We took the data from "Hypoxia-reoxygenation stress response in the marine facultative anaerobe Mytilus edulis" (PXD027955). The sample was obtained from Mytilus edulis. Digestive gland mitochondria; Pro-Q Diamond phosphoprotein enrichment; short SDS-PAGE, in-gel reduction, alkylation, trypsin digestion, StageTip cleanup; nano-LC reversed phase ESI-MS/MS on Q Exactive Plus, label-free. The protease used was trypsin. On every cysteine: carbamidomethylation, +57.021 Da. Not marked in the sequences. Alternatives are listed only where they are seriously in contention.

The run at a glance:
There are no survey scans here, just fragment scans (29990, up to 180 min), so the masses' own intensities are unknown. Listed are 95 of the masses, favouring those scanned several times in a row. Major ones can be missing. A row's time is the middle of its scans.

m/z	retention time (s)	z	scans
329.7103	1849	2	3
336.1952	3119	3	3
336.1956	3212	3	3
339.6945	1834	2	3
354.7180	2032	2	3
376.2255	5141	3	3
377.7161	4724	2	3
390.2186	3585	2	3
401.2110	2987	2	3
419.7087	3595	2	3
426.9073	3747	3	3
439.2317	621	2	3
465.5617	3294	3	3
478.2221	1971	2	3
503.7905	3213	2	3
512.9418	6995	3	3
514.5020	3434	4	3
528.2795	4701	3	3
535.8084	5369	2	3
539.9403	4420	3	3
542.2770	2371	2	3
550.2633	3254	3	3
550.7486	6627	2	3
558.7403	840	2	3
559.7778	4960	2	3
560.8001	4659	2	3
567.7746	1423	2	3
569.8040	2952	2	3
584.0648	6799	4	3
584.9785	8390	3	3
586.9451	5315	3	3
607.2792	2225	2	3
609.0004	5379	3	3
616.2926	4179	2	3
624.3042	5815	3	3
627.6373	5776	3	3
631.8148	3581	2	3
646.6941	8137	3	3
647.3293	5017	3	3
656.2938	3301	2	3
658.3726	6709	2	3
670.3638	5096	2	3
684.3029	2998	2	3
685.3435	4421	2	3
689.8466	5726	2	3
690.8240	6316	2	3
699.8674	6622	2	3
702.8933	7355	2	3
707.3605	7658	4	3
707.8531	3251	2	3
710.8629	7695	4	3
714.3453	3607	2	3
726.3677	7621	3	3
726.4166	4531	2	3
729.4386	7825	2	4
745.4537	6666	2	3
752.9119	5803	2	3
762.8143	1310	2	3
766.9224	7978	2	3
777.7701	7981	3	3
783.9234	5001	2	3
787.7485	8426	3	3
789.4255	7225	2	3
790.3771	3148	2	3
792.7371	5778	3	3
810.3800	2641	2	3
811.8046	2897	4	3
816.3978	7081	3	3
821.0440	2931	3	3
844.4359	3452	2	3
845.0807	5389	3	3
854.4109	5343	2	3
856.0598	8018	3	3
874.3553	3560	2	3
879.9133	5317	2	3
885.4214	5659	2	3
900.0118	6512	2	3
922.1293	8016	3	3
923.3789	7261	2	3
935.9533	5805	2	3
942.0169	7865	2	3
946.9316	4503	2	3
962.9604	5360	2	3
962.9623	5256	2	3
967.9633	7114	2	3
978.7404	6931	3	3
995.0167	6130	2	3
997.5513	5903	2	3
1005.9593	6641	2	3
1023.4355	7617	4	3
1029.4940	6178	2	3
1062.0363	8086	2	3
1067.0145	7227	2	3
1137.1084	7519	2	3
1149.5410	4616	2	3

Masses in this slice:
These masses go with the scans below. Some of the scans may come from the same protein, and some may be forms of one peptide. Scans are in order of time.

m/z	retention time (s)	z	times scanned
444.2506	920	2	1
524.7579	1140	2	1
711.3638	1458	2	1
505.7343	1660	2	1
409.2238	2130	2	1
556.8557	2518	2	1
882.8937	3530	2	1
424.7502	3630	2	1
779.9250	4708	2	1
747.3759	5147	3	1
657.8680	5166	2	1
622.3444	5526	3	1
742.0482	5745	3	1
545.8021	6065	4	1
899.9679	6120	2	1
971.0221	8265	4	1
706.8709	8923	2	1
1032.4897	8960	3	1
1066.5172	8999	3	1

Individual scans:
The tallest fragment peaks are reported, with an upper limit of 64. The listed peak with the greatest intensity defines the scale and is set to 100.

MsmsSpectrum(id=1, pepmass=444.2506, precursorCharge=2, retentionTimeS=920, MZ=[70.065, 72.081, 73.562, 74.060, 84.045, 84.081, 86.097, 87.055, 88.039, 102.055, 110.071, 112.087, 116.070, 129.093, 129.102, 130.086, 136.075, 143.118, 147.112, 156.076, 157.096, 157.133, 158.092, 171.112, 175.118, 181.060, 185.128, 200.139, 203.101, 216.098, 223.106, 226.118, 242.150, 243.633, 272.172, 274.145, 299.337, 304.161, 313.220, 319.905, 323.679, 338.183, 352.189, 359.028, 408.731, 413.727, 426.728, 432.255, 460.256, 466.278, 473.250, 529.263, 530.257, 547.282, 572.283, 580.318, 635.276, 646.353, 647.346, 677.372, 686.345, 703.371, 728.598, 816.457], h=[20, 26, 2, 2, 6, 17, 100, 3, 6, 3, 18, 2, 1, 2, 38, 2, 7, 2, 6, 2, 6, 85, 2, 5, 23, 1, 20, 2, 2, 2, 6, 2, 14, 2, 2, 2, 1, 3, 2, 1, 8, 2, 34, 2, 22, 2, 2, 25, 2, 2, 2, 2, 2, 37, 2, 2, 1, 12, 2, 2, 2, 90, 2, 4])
Rank 1: ALGVDKER
Reliability: 0.99
Protein: Mitochondrial proton/calcium exchanger protein (MEDL_37658, A0A8S3T1Q3)
Identified fragments:
86.097  imm. L/I
703.371  y6
157.133  a2
129.102  int GV-CO
547.282  y4
352.189  y6^2
72.081  imm. V
432.255  y3
175.118  y1
408.731  y7^2
185.128  b2
84.081  imm. K-NH3
242.150  b3
646.353  y5
323.679  y5^2
157.096  int GV
84.045  imm. E-H2O
88.039  imm. D
171.112  int LG
816.457  y7
102.055  imm. E
304.161  y2
686.345  y6-NH3
112.087  imm. R-NH3
530.257  y4-NH3
274.145  y4^2
158.092  y1-NH3
143.118  int LG-CO

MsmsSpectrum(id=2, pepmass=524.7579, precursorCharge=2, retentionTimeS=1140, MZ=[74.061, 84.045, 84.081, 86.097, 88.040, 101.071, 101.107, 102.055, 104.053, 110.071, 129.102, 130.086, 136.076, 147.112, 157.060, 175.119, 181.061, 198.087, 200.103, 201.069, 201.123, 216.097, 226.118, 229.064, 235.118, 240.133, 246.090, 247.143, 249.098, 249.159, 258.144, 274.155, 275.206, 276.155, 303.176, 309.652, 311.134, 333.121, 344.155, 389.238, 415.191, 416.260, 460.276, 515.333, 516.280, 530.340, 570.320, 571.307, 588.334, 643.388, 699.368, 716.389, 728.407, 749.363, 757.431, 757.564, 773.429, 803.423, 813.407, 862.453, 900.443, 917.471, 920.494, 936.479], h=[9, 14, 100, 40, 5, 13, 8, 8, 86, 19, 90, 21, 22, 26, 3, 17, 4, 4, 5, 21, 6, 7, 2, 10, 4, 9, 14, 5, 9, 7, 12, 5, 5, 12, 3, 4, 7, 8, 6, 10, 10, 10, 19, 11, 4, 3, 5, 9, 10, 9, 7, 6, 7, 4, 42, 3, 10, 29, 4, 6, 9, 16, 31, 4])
Rank 1: MNSQQALEK
Reliability: 0.99
Protein: a variant or close relative of PTCD2 (MEDL_17303, A0A8S3R165)
Identified fragments:
84.081  imm. K-NH3
129.102  y1-H2O
104.053  imm. M
86.097  imm. L/I
803.423  y7
147.112  y1
130.086  y1-NH3
460.276  y4
917.471  y8
84.045  imm. E-H2O
246.090  b2
101.071  imm. Q
258.144  y2-H2O
276.155  y2
229.064  b2-NH3
588.334  y5
415.191  int SQQA
389.238  y3
571.307  y5-NH3
900.443  y8-NH3
333.121  b3
102.055  imm. E
101.107  imm. K
699.368  y6-NH3
344.155  int SQQ
716.389  y6
570.320  y5-H2O

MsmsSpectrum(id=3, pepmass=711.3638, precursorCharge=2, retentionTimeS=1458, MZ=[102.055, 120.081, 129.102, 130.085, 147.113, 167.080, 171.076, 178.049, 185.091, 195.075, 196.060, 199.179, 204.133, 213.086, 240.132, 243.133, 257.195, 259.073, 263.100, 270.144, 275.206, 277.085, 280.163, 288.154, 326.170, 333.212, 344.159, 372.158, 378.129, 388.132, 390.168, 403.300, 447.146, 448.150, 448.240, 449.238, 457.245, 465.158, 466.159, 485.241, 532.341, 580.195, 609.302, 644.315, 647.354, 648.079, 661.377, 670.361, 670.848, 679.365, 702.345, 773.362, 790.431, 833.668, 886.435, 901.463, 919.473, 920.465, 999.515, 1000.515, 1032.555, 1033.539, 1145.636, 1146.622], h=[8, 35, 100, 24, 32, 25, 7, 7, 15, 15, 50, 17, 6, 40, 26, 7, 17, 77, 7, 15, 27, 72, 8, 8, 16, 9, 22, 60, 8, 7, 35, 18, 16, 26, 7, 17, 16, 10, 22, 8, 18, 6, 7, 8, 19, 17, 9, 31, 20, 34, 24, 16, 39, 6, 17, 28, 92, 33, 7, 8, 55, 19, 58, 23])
Rank 1: EM[+15.9949]LIEEEEKKK
Reliability: 0.99
Protein: Mitochondrial proton/calcium exchanger protein (MEDL_37658, A0A8S3T1Q3)
Identified fragments:
129.102  y1-H2O
919.473  y7
259.073  b2-H2O
277.085  b2
372.158  b3-H2O
1145.636  y9
1032.555  y8
213.086  b2-CH4SO
790.431  y6
390.168  b3
679.365  p-CH4SO^2
147.113  y1
901.463  y7-H2O
275.206  y2
702.345  p-H2O^2
130.085  y1-NH3
532.341  y4
403.300  y3
257.195  y2-H2O
326.170  b3-CH4SO
661.377  y5
102.055  a1
485.241  b4-H2O
243.133  int IE
388.132  int EEE

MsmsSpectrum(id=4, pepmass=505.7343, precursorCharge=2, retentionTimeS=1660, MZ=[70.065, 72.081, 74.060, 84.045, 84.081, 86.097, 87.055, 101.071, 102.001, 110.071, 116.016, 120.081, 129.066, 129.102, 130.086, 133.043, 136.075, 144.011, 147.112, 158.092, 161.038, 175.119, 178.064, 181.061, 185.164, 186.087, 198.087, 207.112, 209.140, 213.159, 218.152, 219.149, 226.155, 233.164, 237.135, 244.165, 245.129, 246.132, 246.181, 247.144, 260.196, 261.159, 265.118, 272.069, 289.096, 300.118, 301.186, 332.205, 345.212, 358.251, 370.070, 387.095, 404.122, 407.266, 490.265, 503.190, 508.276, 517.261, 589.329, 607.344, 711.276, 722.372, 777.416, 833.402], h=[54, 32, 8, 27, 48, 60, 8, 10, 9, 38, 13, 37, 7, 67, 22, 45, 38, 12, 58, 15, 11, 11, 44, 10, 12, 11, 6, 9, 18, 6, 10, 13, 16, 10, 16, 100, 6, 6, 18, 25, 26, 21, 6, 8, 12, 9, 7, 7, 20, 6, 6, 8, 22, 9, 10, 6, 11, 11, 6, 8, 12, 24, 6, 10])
Rank 1: CQDVYTPK
Reliability: 0.99
Protein: Casein kinase II subunit beta (MEDL_62583, A0A8S3V3M5)
Identified fragments:
244.165  y2
129.102  y1-H2O
147.112  y1
70.065  imm. P
84.081  imm. K-NH3
133.043  a1
136.075  imm. Y
72.081  imm. V
84.045  imm. Q-NH3
722.372  y6
130.086  y1-NH3
404.122  b3
345.212  y3
226.155  y2-H2O
289.096  b2
508.276  y4
490.265  y4-H2O
833.402  y7-NH3
101.071  imm. Q
607.344  y5
272.069  b2-NH3
74.060  imm. T
387.095  b3-NH3
589.329  y5-H2O
265.118  int YT
503.190  b4

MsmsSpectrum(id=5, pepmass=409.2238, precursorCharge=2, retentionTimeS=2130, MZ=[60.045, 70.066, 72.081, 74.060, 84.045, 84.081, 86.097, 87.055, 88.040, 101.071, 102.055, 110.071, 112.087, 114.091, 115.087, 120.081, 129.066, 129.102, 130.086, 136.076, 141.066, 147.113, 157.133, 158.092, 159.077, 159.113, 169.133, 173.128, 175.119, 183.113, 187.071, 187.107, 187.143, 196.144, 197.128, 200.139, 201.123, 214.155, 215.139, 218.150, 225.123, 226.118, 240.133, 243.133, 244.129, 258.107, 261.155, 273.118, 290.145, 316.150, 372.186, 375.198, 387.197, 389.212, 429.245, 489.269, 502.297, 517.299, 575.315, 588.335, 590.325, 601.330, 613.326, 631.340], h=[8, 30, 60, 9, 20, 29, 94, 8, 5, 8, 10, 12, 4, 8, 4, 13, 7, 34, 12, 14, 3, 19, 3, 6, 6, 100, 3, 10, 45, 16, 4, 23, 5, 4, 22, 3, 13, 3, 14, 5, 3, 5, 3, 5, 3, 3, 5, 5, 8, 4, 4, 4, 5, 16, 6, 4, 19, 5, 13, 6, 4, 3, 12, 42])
Rank 1: SVEIVDR
Reliability: 0.85
Other possibilities: another sequence or form, 0.15
Protein: PARP (MEDL_31155, A0A8S3S6V7)
Identified fragments:
159.113  a2
86.097  imm. L/I
72.081  imm. V
175.119  y1
631.340  y5
187.107  b2
84.045  imm. E-H2O
502.297  y4
389.212  y3
215.139  int EI-CO
613.326  y5-H2O
102.055  imm. E
60.045  a1
290.145  y2
158.092  y1-NH3
273.118  y2-NH3
88.040  imm. D
243.133  int EI
112.087  imm. R-NH3
316.150  b3
372.186  y3-NH3
225.123  int EI-H2O

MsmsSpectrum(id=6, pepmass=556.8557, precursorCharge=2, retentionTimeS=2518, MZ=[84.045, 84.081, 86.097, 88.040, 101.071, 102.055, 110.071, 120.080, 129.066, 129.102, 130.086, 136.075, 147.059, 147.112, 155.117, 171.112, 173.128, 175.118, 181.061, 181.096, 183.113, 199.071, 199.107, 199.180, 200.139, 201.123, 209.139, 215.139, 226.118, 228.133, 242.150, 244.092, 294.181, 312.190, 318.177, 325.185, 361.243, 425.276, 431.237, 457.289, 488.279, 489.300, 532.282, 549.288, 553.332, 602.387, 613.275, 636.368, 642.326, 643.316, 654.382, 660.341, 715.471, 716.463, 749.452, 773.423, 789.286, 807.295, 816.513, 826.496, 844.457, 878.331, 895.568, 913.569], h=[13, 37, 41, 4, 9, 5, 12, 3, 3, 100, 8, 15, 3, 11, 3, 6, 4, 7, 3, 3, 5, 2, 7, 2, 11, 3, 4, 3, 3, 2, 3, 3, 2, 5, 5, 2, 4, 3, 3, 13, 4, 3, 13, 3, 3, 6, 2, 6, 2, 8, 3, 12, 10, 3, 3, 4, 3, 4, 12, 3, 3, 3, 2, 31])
Rank 1: AKPTLLQTIK
Reliability: 0.99
Protein: Mitochondrial proton/calcium exchanger protein (MEDL_37658, A0A8S3T1Q3)
Identified fragments:
129.102  y1-H2O
86.097  imm. L/I
84.081  imm. K-NH3
913.569  y8
457.289  y8^2
84.045  imm. Q-NH3
816.513  y7
200.139  b2
147.112  y1
715.471  y6
101.071  imm. Q
130.086  y1-NH3
602.387  y5
312.190  int PTL
183.113  b2-NH3
361.243  y3
489.300  y4
425.276  int PTLL
553.332  int PTLLQ
654.382  int PTLLQT
895.568  y8-H2O
294.181  int PTL-H2O

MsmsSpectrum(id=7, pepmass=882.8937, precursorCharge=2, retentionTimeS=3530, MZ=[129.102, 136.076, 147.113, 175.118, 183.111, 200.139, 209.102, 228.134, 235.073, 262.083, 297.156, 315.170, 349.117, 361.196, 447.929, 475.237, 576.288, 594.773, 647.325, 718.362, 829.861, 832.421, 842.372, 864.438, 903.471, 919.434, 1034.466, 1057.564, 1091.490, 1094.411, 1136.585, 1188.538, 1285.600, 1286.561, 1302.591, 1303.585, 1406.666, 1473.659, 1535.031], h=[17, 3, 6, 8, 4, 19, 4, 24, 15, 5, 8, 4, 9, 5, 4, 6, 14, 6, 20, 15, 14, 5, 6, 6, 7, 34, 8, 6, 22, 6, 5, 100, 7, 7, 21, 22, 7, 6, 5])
Rank 1: no confident match

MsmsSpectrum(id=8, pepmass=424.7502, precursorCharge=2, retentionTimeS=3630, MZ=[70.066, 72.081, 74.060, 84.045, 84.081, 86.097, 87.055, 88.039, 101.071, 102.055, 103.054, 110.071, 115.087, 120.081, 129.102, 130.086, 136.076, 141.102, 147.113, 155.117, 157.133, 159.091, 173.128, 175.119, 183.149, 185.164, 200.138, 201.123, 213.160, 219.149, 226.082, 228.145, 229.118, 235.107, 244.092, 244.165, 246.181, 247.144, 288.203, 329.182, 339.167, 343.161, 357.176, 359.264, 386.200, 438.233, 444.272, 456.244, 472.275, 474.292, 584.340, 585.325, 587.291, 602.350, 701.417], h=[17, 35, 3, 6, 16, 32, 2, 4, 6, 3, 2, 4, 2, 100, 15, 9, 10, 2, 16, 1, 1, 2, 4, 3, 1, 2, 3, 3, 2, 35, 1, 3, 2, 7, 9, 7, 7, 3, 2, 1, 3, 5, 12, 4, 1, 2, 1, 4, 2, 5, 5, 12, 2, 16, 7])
Rank 1: FVQDLVK
Reliability: 0.90
Protein: PARP (MEDL_31155, A0A8S3S6V7)
Identified fragments:
120.081  imm. F
219.149  a2
72.081  imm. V
86.097  imm. L/I
602.350  y5
84.081  imm. K-NH3
147.113  y1
129.102  y1-H2O
357.176  int QDL
585.325  y5-NH3
130.086  y1-NH3
244.092  int QD
701.417  y6
246.181  y2
84.045  imm. Q-NH3
101.071  imm. Q
343.161  int VQD
474.292  y4
584.340  y5-H2O
88.039  imm. D
359.264  y3
456.244  int VQDL
247.144  b2
201.123  int DL-CO
185.164  int LV-CO
229.118  int DL
213.160  int LV

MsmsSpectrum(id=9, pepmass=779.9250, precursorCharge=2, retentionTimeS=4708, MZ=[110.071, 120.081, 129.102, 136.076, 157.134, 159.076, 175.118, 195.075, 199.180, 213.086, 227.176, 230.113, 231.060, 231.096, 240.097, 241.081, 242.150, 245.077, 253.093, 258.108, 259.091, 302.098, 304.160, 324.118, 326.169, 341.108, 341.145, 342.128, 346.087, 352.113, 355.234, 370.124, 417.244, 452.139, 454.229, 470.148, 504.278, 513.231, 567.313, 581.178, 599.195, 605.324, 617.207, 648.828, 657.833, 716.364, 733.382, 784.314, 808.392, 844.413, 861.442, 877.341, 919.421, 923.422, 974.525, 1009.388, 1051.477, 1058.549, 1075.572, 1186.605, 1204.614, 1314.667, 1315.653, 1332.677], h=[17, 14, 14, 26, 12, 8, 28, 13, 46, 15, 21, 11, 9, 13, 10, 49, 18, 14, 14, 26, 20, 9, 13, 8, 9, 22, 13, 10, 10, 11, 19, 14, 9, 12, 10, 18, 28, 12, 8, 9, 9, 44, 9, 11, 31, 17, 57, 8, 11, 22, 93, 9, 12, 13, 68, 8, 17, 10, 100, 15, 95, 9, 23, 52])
Rank 1: LLQETLQQTSLER
Reliability: 0.99
Protein: Mitochondrial proton/calcium exchanger protein (MEDL_37658, A0A8S3T1Q3)
Identified fragments:
1075.572  y9
1204.614  y10
861.442  y7
974.525  y8
733.382  y6
1332.677  y11
199.180  a2
605.324  y5
657.833  y11-H2O^2
504.278  y4
175.118  y1
258.108  int QE
1315.653  y11-NH3
844.413  y7-NH3
227.176  b2
355.234  b3
242.150  int LQ
1186.605  y10-H2O
213.086  int ET-H2O
231.096  int ET
304.160  y2
230.113  int QT
1058.549  y9-NH3
240.097  int QE-H2O
1314.667  y11-H2O
417.244  y3
567.313  b5-H2O

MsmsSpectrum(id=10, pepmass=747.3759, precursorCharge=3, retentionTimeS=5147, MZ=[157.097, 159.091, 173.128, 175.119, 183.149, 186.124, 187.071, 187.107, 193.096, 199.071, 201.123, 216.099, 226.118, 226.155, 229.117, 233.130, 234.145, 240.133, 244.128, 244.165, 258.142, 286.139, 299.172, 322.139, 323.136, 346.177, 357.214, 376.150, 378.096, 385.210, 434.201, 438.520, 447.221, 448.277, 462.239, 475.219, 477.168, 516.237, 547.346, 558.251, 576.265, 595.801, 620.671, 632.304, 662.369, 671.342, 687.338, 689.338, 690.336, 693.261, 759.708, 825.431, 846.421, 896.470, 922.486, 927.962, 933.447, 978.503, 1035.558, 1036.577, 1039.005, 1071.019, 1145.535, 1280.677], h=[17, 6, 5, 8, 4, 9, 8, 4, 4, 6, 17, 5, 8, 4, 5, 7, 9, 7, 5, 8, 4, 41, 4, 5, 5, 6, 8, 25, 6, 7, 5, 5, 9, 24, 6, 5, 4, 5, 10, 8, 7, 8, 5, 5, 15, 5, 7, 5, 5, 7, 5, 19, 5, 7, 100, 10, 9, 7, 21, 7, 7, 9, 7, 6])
Rank 1: VGEVVM[+15.9949]DDSQKIPYDVTLSK as its M+1 isotope
Reliability: 0.98
Protein: PARP (MEDL_31155, A0A8S3S6V7)
Identified fragments:
922.486  y8
286.139  b3
376.150  int PYD
448.277  y4
1035.558  y9
825.431  y7
157.097  b2
201.123  int VT
662.369  y6
547.346  y5
927.962  y16^2
234.145  y2
357.214  a4
187.071  int GE
576.265  int PYDVT
385.210  b4
378.096  int M[+15.9949]DD
346.177  int VVM[+15.9949]
173.128  int VT-CO
229.117  int EV
475.219  int EVVM[+15.9949]
216.099  int SQ
477.168  int VM[+15.9949]DD
258.142  a3

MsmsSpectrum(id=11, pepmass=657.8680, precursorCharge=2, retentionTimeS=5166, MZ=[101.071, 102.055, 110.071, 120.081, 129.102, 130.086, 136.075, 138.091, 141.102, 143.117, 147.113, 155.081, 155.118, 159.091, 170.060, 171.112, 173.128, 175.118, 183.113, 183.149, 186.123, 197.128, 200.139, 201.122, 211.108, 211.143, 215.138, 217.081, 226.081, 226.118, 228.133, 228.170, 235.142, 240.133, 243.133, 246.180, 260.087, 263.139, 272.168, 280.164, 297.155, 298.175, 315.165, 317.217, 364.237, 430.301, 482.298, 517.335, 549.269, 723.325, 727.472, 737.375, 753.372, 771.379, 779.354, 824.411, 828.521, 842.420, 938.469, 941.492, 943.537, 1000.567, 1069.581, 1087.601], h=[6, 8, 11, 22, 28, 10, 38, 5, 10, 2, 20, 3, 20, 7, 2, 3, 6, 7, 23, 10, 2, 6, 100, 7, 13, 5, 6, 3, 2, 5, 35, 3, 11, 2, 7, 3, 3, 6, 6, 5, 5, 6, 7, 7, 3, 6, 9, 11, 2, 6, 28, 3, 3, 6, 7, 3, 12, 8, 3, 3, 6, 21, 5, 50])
Rank 1: NLSGDTPLSLAVK
Reliability: 0.99
Protein: PARP (MEDL_31155, A0A8S3S6V7)
Identified fragments:
200.139  a2
1087.601  y11
228.133  b2
129.102  y1-H2O
727.472  y7
183.113  int LS-H2O
1000.567  y10
147.113  y1
211.108  b2-NH3
828.521  y8
517.335  y5
130.086  y1-NH3
183.149  int PL-CO
482.298  int PLSLA
317.217  y3
201.122  int LS
315.165  b3
943.537  y9
430.301  y4
173.128  int LS-CO
298.175  int PLS
1069.581  y11-H2O
280.164  int PLS-H2O
297.155  b3-H2O
211.143  int PL
246.180  y2
217.081  int DT
260.087  int SGD
228.170  y2-H2O
171.112  int AV
364.237  y7^2
143.117  int AV-CO

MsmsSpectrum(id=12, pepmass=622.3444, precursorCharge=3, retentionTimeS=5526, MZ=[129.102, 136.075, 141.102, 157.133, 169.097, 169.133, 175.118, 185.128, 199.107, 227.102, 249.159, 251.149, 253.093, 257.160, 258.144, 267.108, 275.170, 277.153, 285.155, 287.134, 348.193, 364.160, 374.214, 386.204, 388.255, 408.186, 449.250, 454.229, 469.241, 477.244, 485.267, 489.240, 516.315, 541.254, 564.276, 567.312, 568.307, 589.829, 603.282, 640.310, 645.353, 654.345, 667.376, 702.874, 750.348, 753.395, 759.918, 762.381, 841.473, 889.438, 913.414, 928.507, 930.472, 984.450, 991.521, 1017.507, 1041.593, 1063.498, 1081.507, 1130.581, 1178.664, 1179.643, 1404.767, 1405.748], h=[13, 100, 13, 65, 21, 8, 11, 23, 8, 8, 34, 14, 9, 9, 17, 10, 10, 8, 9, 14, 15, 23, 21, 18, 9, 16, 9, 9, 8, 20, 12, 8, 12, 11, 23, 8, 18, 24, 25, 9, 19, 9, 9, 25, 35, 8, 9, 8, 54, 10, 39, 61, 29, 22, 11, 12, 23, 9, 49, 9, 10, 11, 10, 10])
Rank 1: ALYLPEHLSPVEQLQK
Reliability: 0.99
Protein: Mitochondrial proton/calcium exchanger protein (MEDL_37658, A0A8S3T1Q3)
Identified fragments:
136.075  imm. Y
157.133  a2
928.507  y8
841.473  y7
249.159  int LY-CO
702.874  y12^2
589.829  y10^2
564.276  int PEHLS
364.160  int PEH
185.128  b2
1041.593  y9
477.244  int LPEH
645.353  y5
258.144  y2-NH3
348.193  b3
251.149  int HL
129.102  y1-H2O
516.315  y4
275.170  y2
267.108  int EH
1404.767  y12
1178.664  y10
257.160  y2-H2O
654.345  y11^2
454.229  int PVEQ
388.255  y3
277.153  int LY
199.107  int PE-CO
227.102  int PE
567.312  int PVEQL
Likely also present: VTNAVVTVPAYFNDAQR, 3+, precursor 622.32. Ions: y1 175.118, y3 374.214, b4 386.204, y4 489.240, y5 603.282, y6 750.348, y7 913.414, y8 984.450, y9 1081.507

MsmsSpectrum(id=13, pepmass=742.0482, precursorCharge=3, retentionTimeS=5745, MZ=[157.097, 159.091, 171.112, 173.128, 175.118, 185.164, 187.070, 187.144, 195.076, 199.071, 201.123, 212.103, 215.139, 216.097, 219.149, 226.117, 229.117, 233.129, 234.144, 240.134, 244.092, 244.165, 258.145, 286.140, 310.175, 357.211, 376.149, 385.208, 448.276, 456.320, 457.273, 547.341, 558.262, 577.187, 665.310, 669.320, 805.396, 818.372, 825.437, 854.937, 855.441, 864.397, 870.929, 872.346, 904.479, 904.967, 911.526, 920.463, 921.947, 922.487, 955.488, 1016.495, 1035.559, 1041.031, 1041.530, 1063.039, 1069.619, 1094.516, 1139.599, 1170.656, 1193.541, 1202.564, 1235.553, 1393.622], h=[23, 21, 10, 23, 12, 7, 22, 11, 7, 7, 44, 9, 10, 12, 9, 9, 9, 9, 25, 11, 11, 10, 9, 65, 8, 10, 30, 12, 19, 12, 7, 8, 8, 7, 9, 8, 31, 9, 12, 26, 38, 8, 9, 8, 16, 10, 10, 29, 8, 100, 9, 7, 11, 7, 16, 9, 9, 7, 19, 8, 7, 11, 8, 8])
Rank 1: VGEVVMDDSQ[+0.9840]KIPYDVTLSK
Reliability: 0.55
Other possibilities: VGEVVMDDSQKIPYDVTLSK as its M+1 isotope, 0.35
The extra dalton could be deamidation or an isotope peak.
Protein: PARP (MEDL_31155, A0A8S3S6V7)
Identified fragments (best match):
922.487  y8
286.140  b3
805.396  y14^2
376.149  int PYD
920.463  y16^2
234.144  y2
157.097  b2
448.276  y4
904.479  y8-H2O
825.437  y7
385.208  b4
1035.559  y9
357.211  a4
1063.039  y19^2
258.145  a3
870.929  y15^2
547.341  y5

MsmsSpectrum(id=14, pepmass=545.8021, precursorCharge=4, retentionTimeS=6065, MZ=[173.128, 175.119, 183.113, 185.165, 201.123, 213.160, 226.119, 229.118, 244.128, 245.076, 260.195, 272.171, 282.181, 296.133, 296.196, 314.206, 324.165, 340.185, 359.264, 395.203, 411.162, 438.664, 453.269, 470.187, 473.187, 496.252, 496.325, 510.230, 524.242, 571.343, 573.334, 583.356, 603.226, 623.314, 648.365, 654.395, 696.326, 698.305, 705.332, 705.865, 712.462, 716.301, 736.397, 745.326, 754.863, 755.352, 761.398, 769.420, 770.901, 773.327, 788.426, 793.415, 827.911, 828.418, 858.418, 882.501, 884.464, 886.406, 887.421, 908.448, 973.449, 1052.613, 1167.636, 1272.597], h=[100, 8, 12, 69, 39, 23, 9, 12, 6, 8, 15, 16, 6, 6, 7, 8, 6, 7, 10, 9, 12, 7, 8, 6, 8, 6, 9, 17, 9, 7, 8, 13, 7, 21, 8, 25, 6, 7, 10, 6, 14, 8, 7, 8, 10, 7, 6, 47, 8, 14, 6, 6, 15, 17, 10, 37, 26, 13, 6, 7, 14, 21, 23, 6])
Rank 1: IVTVLDEDKDGIIDASHVLK
Reliability: 0.99
Protein: Mitochondrial proton/calcium exchanger protein (MEDL_37658, A0A8S3T1Q3)
Identified fragments:
185.165  a2
769.420  y7
882.501  y8
884.464  y16^2
654.395  y6
1167.636  y11
213.160  b2
1052.613  y10
828.418  y15^2 13C
827.911  y15^2
260.195  y2
583.356  y5
411.162  int DASH
359.264  y3
395.203  int ASHV
496.325  y4
314.206  b3
648.365  y12^2
473.187  int LDED
296.196  b3-H2O
296.133  int ASH
761.398  y14-H2O^2
324.165  int SHV

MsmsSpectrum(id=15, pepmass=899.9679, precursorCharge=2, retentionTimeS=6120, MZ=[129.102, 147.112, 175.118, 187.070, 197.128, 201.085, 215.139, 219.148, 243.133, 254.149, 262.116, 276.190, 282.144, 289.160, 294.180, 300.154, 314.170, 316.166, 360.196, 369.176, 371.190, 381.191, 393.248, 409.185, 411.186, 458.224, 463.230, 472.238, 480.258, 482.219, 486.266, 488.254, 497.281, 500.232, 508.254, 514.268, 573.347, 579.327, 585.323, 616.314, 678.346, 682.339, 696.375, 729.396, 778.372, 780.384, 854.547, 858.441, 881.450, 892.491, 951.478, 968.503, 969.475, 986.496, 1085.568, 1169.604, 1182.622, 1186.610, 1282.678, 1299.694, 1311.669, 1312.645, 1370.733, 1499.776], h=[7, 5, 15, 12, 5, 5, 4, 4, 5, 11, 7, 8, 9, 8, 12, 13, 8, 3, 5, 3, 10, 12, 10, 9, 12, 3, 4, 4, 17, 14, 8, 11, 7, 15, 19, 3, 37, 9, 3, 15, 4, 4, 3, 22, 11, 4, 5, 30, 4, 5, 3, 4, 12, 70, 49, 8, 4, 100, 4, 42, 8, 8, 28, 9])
Rank 1: EGIEALTVQELQQANR
Reliability: 0.99
Protein: Mitochondrial proton/calcium exchanger protein (MEDL_37658, A0A8S3T1Q3)
Identified fragments:
1186.610  y10
986.496  y8
1085.568  y9
1299.694  y11
858.441  y7
1370.733  y12
729.396  y6
500.232  b5
175.118  y1
616.314  y5
482.219  b5-H2O
300.154  b3
969.475  y8-NH3
187.070  b2
411.186  b4-H2O
488.254  y4
371.190  int QEL
282.144  b3-H2O
1499.776  y13
1311.669  b12
289.160  y2
314.170  int IEA
201.085  int EA
243.133  int IE
197.128  int LT-H2O
360.196  y3
1282.678  y11-NH3
472.238  a5
215.139  int LT
458.224  int TVQE

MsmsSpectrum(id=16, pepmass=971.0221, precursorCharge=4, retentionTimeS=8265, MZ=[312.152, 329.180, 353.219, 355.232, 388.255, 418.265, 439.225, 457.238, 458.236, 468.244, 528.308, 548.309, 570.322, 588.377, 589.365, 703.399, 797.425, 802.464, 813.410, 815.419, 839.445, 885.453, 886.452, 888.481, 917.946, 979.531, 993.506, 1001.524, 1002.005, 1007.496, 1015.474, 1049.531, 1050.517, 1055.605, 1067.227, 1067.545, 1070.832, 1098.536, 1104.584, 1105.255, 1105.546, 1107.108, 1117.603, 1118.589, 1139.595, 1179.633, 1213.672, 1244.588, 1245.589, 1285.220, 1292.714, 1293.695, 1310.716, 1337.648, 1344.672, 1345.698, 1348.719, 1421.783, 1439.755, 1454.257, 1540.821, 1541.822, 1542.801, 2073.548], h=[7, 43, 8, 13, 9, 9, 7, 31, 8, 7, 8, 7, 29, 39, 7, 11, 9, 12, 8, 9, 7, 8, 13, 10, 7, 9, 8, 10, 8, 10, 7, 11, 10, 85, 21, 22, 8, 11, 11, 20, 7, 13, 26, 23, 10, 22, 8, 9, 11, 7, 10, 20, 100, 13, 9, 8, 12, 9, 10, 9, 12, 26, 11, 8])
Rank 1: SQLQILNDQQQNLFHVLALHTEPGTPGVVDSLQLK
Reliability: 0.90
Protein: PARP (MEDL_31155, A0A8S3S6V7)
Identified fragments:
1310.716  y13
1055.605  y10
329.180  b3
588.377  y5
457.238  b4
570.322  b5
1179.633  y22^2
1293.695  y13-NH3
355.232  int LQI
1348.719  y25-NH3^2
1540.821  y15
802.464  y7
703.399  y6
1542.801  y28^2
1104.584  y30^3
1001.524  b17-H2O^2
1439.755  y14
1292.714  y13-H2O
1421.783  y14-H2O
979.531  y19-NH3^2
388.255  y3
528.308  y10^2
1002.005  b17-NH3^2
353.219  int PGVV
1213.672  y12
468.244  int PGVVD
312.152  b3-NH3
839.445  y16^2
439.225  b4-H2O

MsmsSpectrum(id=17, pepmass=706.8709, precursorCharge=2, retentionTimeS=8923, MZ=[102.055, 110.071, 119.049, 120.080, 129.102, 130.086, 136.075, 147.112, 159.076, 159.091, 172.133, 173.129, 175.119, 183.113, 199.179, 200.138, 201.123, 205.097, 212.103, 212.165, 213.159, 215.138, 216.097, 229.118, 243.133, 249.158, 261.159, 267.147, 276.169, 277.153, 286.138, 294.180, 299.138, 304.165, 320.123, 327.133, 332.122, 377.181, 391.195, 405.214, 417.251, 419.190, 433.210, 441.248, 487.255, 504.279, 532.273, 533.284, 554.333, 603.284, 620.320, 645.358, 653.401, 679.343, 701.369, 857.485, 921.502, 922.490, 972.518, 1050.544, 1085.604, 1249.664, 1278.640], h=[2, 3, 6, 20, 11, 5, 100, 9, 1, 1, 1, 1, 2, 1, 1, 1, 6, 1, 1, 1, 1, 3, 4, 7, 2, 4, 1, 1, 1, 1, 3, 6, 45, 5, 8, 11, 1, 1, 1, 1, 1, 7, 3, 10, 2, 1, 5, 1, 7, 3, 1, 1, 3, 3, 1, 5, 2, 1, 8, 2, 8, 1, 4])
Rank 1: YYLDGFVLFFK as its M+1 isotope
Reliability: 0.99
Protein: Mitochondrial proton/calcium exchanger protein (MEDL_37658, A0A8S3T1Q3)
Identified fragments:
136.075  imm. Y
299.138  a2
120.080  imm. F
327.133  b2
129.102  y1-H2O
441.248  y3
147.112  y1
1085.604  y9
320.123  int DGF
972.518  y8
419.190  int DGFV
554.333  y4
229.118  int LD
294.180  y2
201.123  int LD-CO
857.485  y7
304.165  int GFV
130.086  y1-NH3
433.210  int LDGF
286.138  int LDG
653.401  y5
205.097  int GF
261.159  int LF
277.153  y2-NH3
213.159  int VL
417.251  int GFVL
276.169  y2-H2O

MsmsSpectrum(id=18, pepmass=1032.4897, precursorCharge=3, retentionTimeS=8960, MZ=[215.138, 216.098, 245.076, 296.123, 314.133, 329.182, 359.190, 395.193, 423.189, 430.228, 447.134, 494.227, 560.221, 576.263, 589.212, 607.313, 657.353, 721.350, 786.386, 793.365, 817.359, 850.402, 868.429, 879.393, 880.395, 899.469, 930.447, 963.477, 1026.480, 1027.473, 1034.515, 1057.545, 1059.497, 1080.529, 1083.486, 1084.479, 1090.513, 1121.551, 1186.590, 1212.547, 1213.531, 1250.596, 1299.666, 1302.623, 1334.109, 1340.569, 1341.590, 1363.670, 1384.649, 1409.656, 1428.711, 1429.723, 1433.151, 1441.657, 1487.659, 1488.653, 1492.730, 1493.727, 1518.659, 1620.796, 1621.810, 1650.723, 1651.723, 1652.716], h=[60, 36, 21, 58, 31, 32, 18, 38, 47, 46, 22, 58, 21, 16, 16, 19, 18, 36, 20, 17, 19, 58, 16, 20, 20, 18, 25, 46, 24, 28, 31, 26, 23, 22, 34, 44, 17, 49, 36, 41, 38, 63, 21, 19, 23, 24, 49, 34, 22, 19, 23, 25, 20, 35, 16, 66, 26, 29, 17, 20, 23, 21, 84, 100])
Rank 1: TLNTDEELSDEDLKEIESAIENIAM[+15.9949]EK
Reliability: 0.99
Protein: Mitochondrial proton/calcium exchanger protein (MEDL_37658, A0A8S3T1Q3)
Identified fragments:
1250.596  y11
215.138  b2
494.227  y4
850.402  y7
1121.551  y10
423.189  y3
963.477  y8
430.228  b4
721.350  y6
1186.590  y11-CH4SO
1363.670  y12
329.182  b3
1034.515  y9
1493.727  y13 13C
1492.730  y13
1057.545  y10-CH4SO
1429.723  y13-CH4SO 13C
1026.480  p-H2O^3
1428.711  y13-CH4SO
1621.810  y14 13C
447.134  int SDED
1620.796  y14
607.313  y5
657.353  y6-CH4SO
359.190  y3-CH4SO
1090.513  y19^2
793.365  b14-H2O^2

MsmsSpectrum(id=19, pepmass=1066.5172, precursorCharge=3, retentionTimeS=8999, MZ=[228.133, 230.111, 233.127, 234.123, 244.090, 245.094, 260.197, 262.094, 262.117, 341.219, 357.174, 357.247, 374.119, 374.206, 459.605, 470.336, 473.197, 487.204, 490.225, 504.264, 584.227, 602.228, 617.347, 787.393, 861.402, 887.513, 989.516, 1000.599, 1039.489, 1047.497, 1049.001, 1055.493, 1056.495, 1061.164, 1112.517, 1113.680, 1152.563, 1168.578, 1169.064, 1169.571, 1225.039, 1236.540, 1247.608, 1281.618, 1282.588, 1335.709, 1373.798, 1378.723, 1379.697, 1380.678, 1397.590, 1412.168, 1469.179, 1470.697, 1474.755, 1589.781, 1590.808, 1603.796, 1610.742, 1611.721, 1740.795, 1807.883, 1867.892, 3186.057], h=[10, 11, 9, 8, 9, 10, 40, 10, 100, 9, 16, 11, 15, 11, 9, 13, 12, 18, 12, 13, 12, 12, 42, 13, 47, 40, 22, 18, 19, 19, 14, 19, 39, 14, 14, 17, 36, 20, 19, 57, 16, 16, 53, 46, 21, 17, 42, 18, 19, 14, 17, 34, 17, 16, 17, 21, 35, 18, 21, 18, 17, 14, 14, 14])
Rank 1: FNIDEEILQDLKEDVDEYKEDLEDLK
Reliability: 0.98
Protein: Mitochondrial proton/calcium exchanger protein (MEDL_37658, A0A8S3T1Q3)
Identified fragments:
262.117  b2
861.402  b7
1281.618  y10
617.347  y5
260.197  y2
1152.563  y9
1412.168  b23^2
989.516  y8
1610.742  y13
1282.588  b21-NH3^2
1169.064  b19^2
1039.489  y17-H2O^2
487.204  int IDEE
357.174  int LQD
374.119  int DEE
1867.892  y15
1112.517  y18^2
504.264  y4
473.197  b4-NH3
490.225  b4
245.094  b2-NH3
234.123  a2

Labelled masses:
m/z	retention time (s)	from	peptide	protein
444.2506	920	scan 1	ALGVDKER	Mitochondrial proton/calcium exchanger protein (A0A8S3T1Q3)
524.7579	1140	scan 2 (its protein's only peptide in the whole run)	MNSQQALEK	a variant or close relative of PTCD2 (A0A8S3R165) (rests on one peptide)
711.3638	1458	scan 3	EM[+15.9949]LIEEEEKKK	Mitochondrial proton/calcium exchanger protein (A0A8S3T1Q3)
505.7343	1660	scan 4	CQDVYTPK	Casein kinase II subunit beta (A0A8S3V3M5)
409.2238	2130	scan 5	SVEIVDR	PARP (A0A8S3S6V7)
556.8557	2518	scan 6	AKPTLLQTIK	Mitochondrial proton/calcium exchanger protein (A0A8S3T1Q3)
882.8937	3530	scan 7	not assigned	-
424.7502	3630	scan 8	FVQDLVK	PARP (A0A8S3S6V7)
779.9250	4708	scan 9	LLQETLQQTSLER	Mitochondrial proton/calcium exchanger protein (A0A8S3T1Q3)
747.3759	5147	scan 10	VGEVVM[+15.9949]DDSQKIPYDVTLSK as its M+1 isotope	PARP (A0A8S3S6V7)
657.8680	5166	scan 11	NLSGDTPLSLAVK	PARP (A0A8S3S6V7)
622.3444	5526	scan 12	ALYLPEHLSPVEQLQK	Mitochondrial proton/calcium exchanger protein (A0A8S3T1Q3)
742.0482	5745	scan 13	VGEVVMDDSQ[+0.9840]KIPYDVTLSK (uncertain)	PARP (A0A8S3S6V7)
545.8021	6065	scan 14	IVTVLDEDKDGIIDASHVLK	Mitochondrial proton/calcium exchanger protein (A0A8S3T1Q3)
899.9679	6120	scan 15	EGIEALTVQELQQANR	Mitochondrial proton/calcium exchanger protein (A0A8S3T1Q3)
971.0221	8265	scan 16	SQLQILNDQQQNLFHVLALHTEPGTPGVVDSLQLK	PARP (A0A8S3S6V7)
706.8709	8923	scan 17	YYLDGFVLFFK as its M+1 isotope	Mitochondrial proton/calcium exchanger protein (A0A8S3T1Q3)
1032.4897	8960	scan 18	TLNTDEELSDEDLKEIESAIENIAM[+15.9949]EK	Mitochondrial proton/calcium exchanger protein (A0A8S3T1Q3)
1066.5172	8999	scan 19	FNIDEEILQDLKEDVDEYKEDLEDLK	Mitochondrial proton/calcium exchanger protein (A0A8S3T1Q3)

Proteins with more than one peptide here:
- Scans 1, 3, 6, 9, 12, 14, 15, 17, 18 and 19: 10 peptides of Mitochondrial proton/calcium exchanger protein (MEDL_37658, A0A8S3T1Q3). These scans cover residues 158-167, 172-182, 226-238, 329-344, 350-357, 384-399, 497-523, 525-550, 658-677 and 704-714 of its 744 residues.
- Scans 5, 8, 10, 11, 13 and 16: 5 peptides of PARP (MEDL_31155, A0A8S3S6V7). These scans cover residues 1231-1243, 1288-1294, 1583-1617, 2054-2073 and 2185-2191 of its 2264 residues.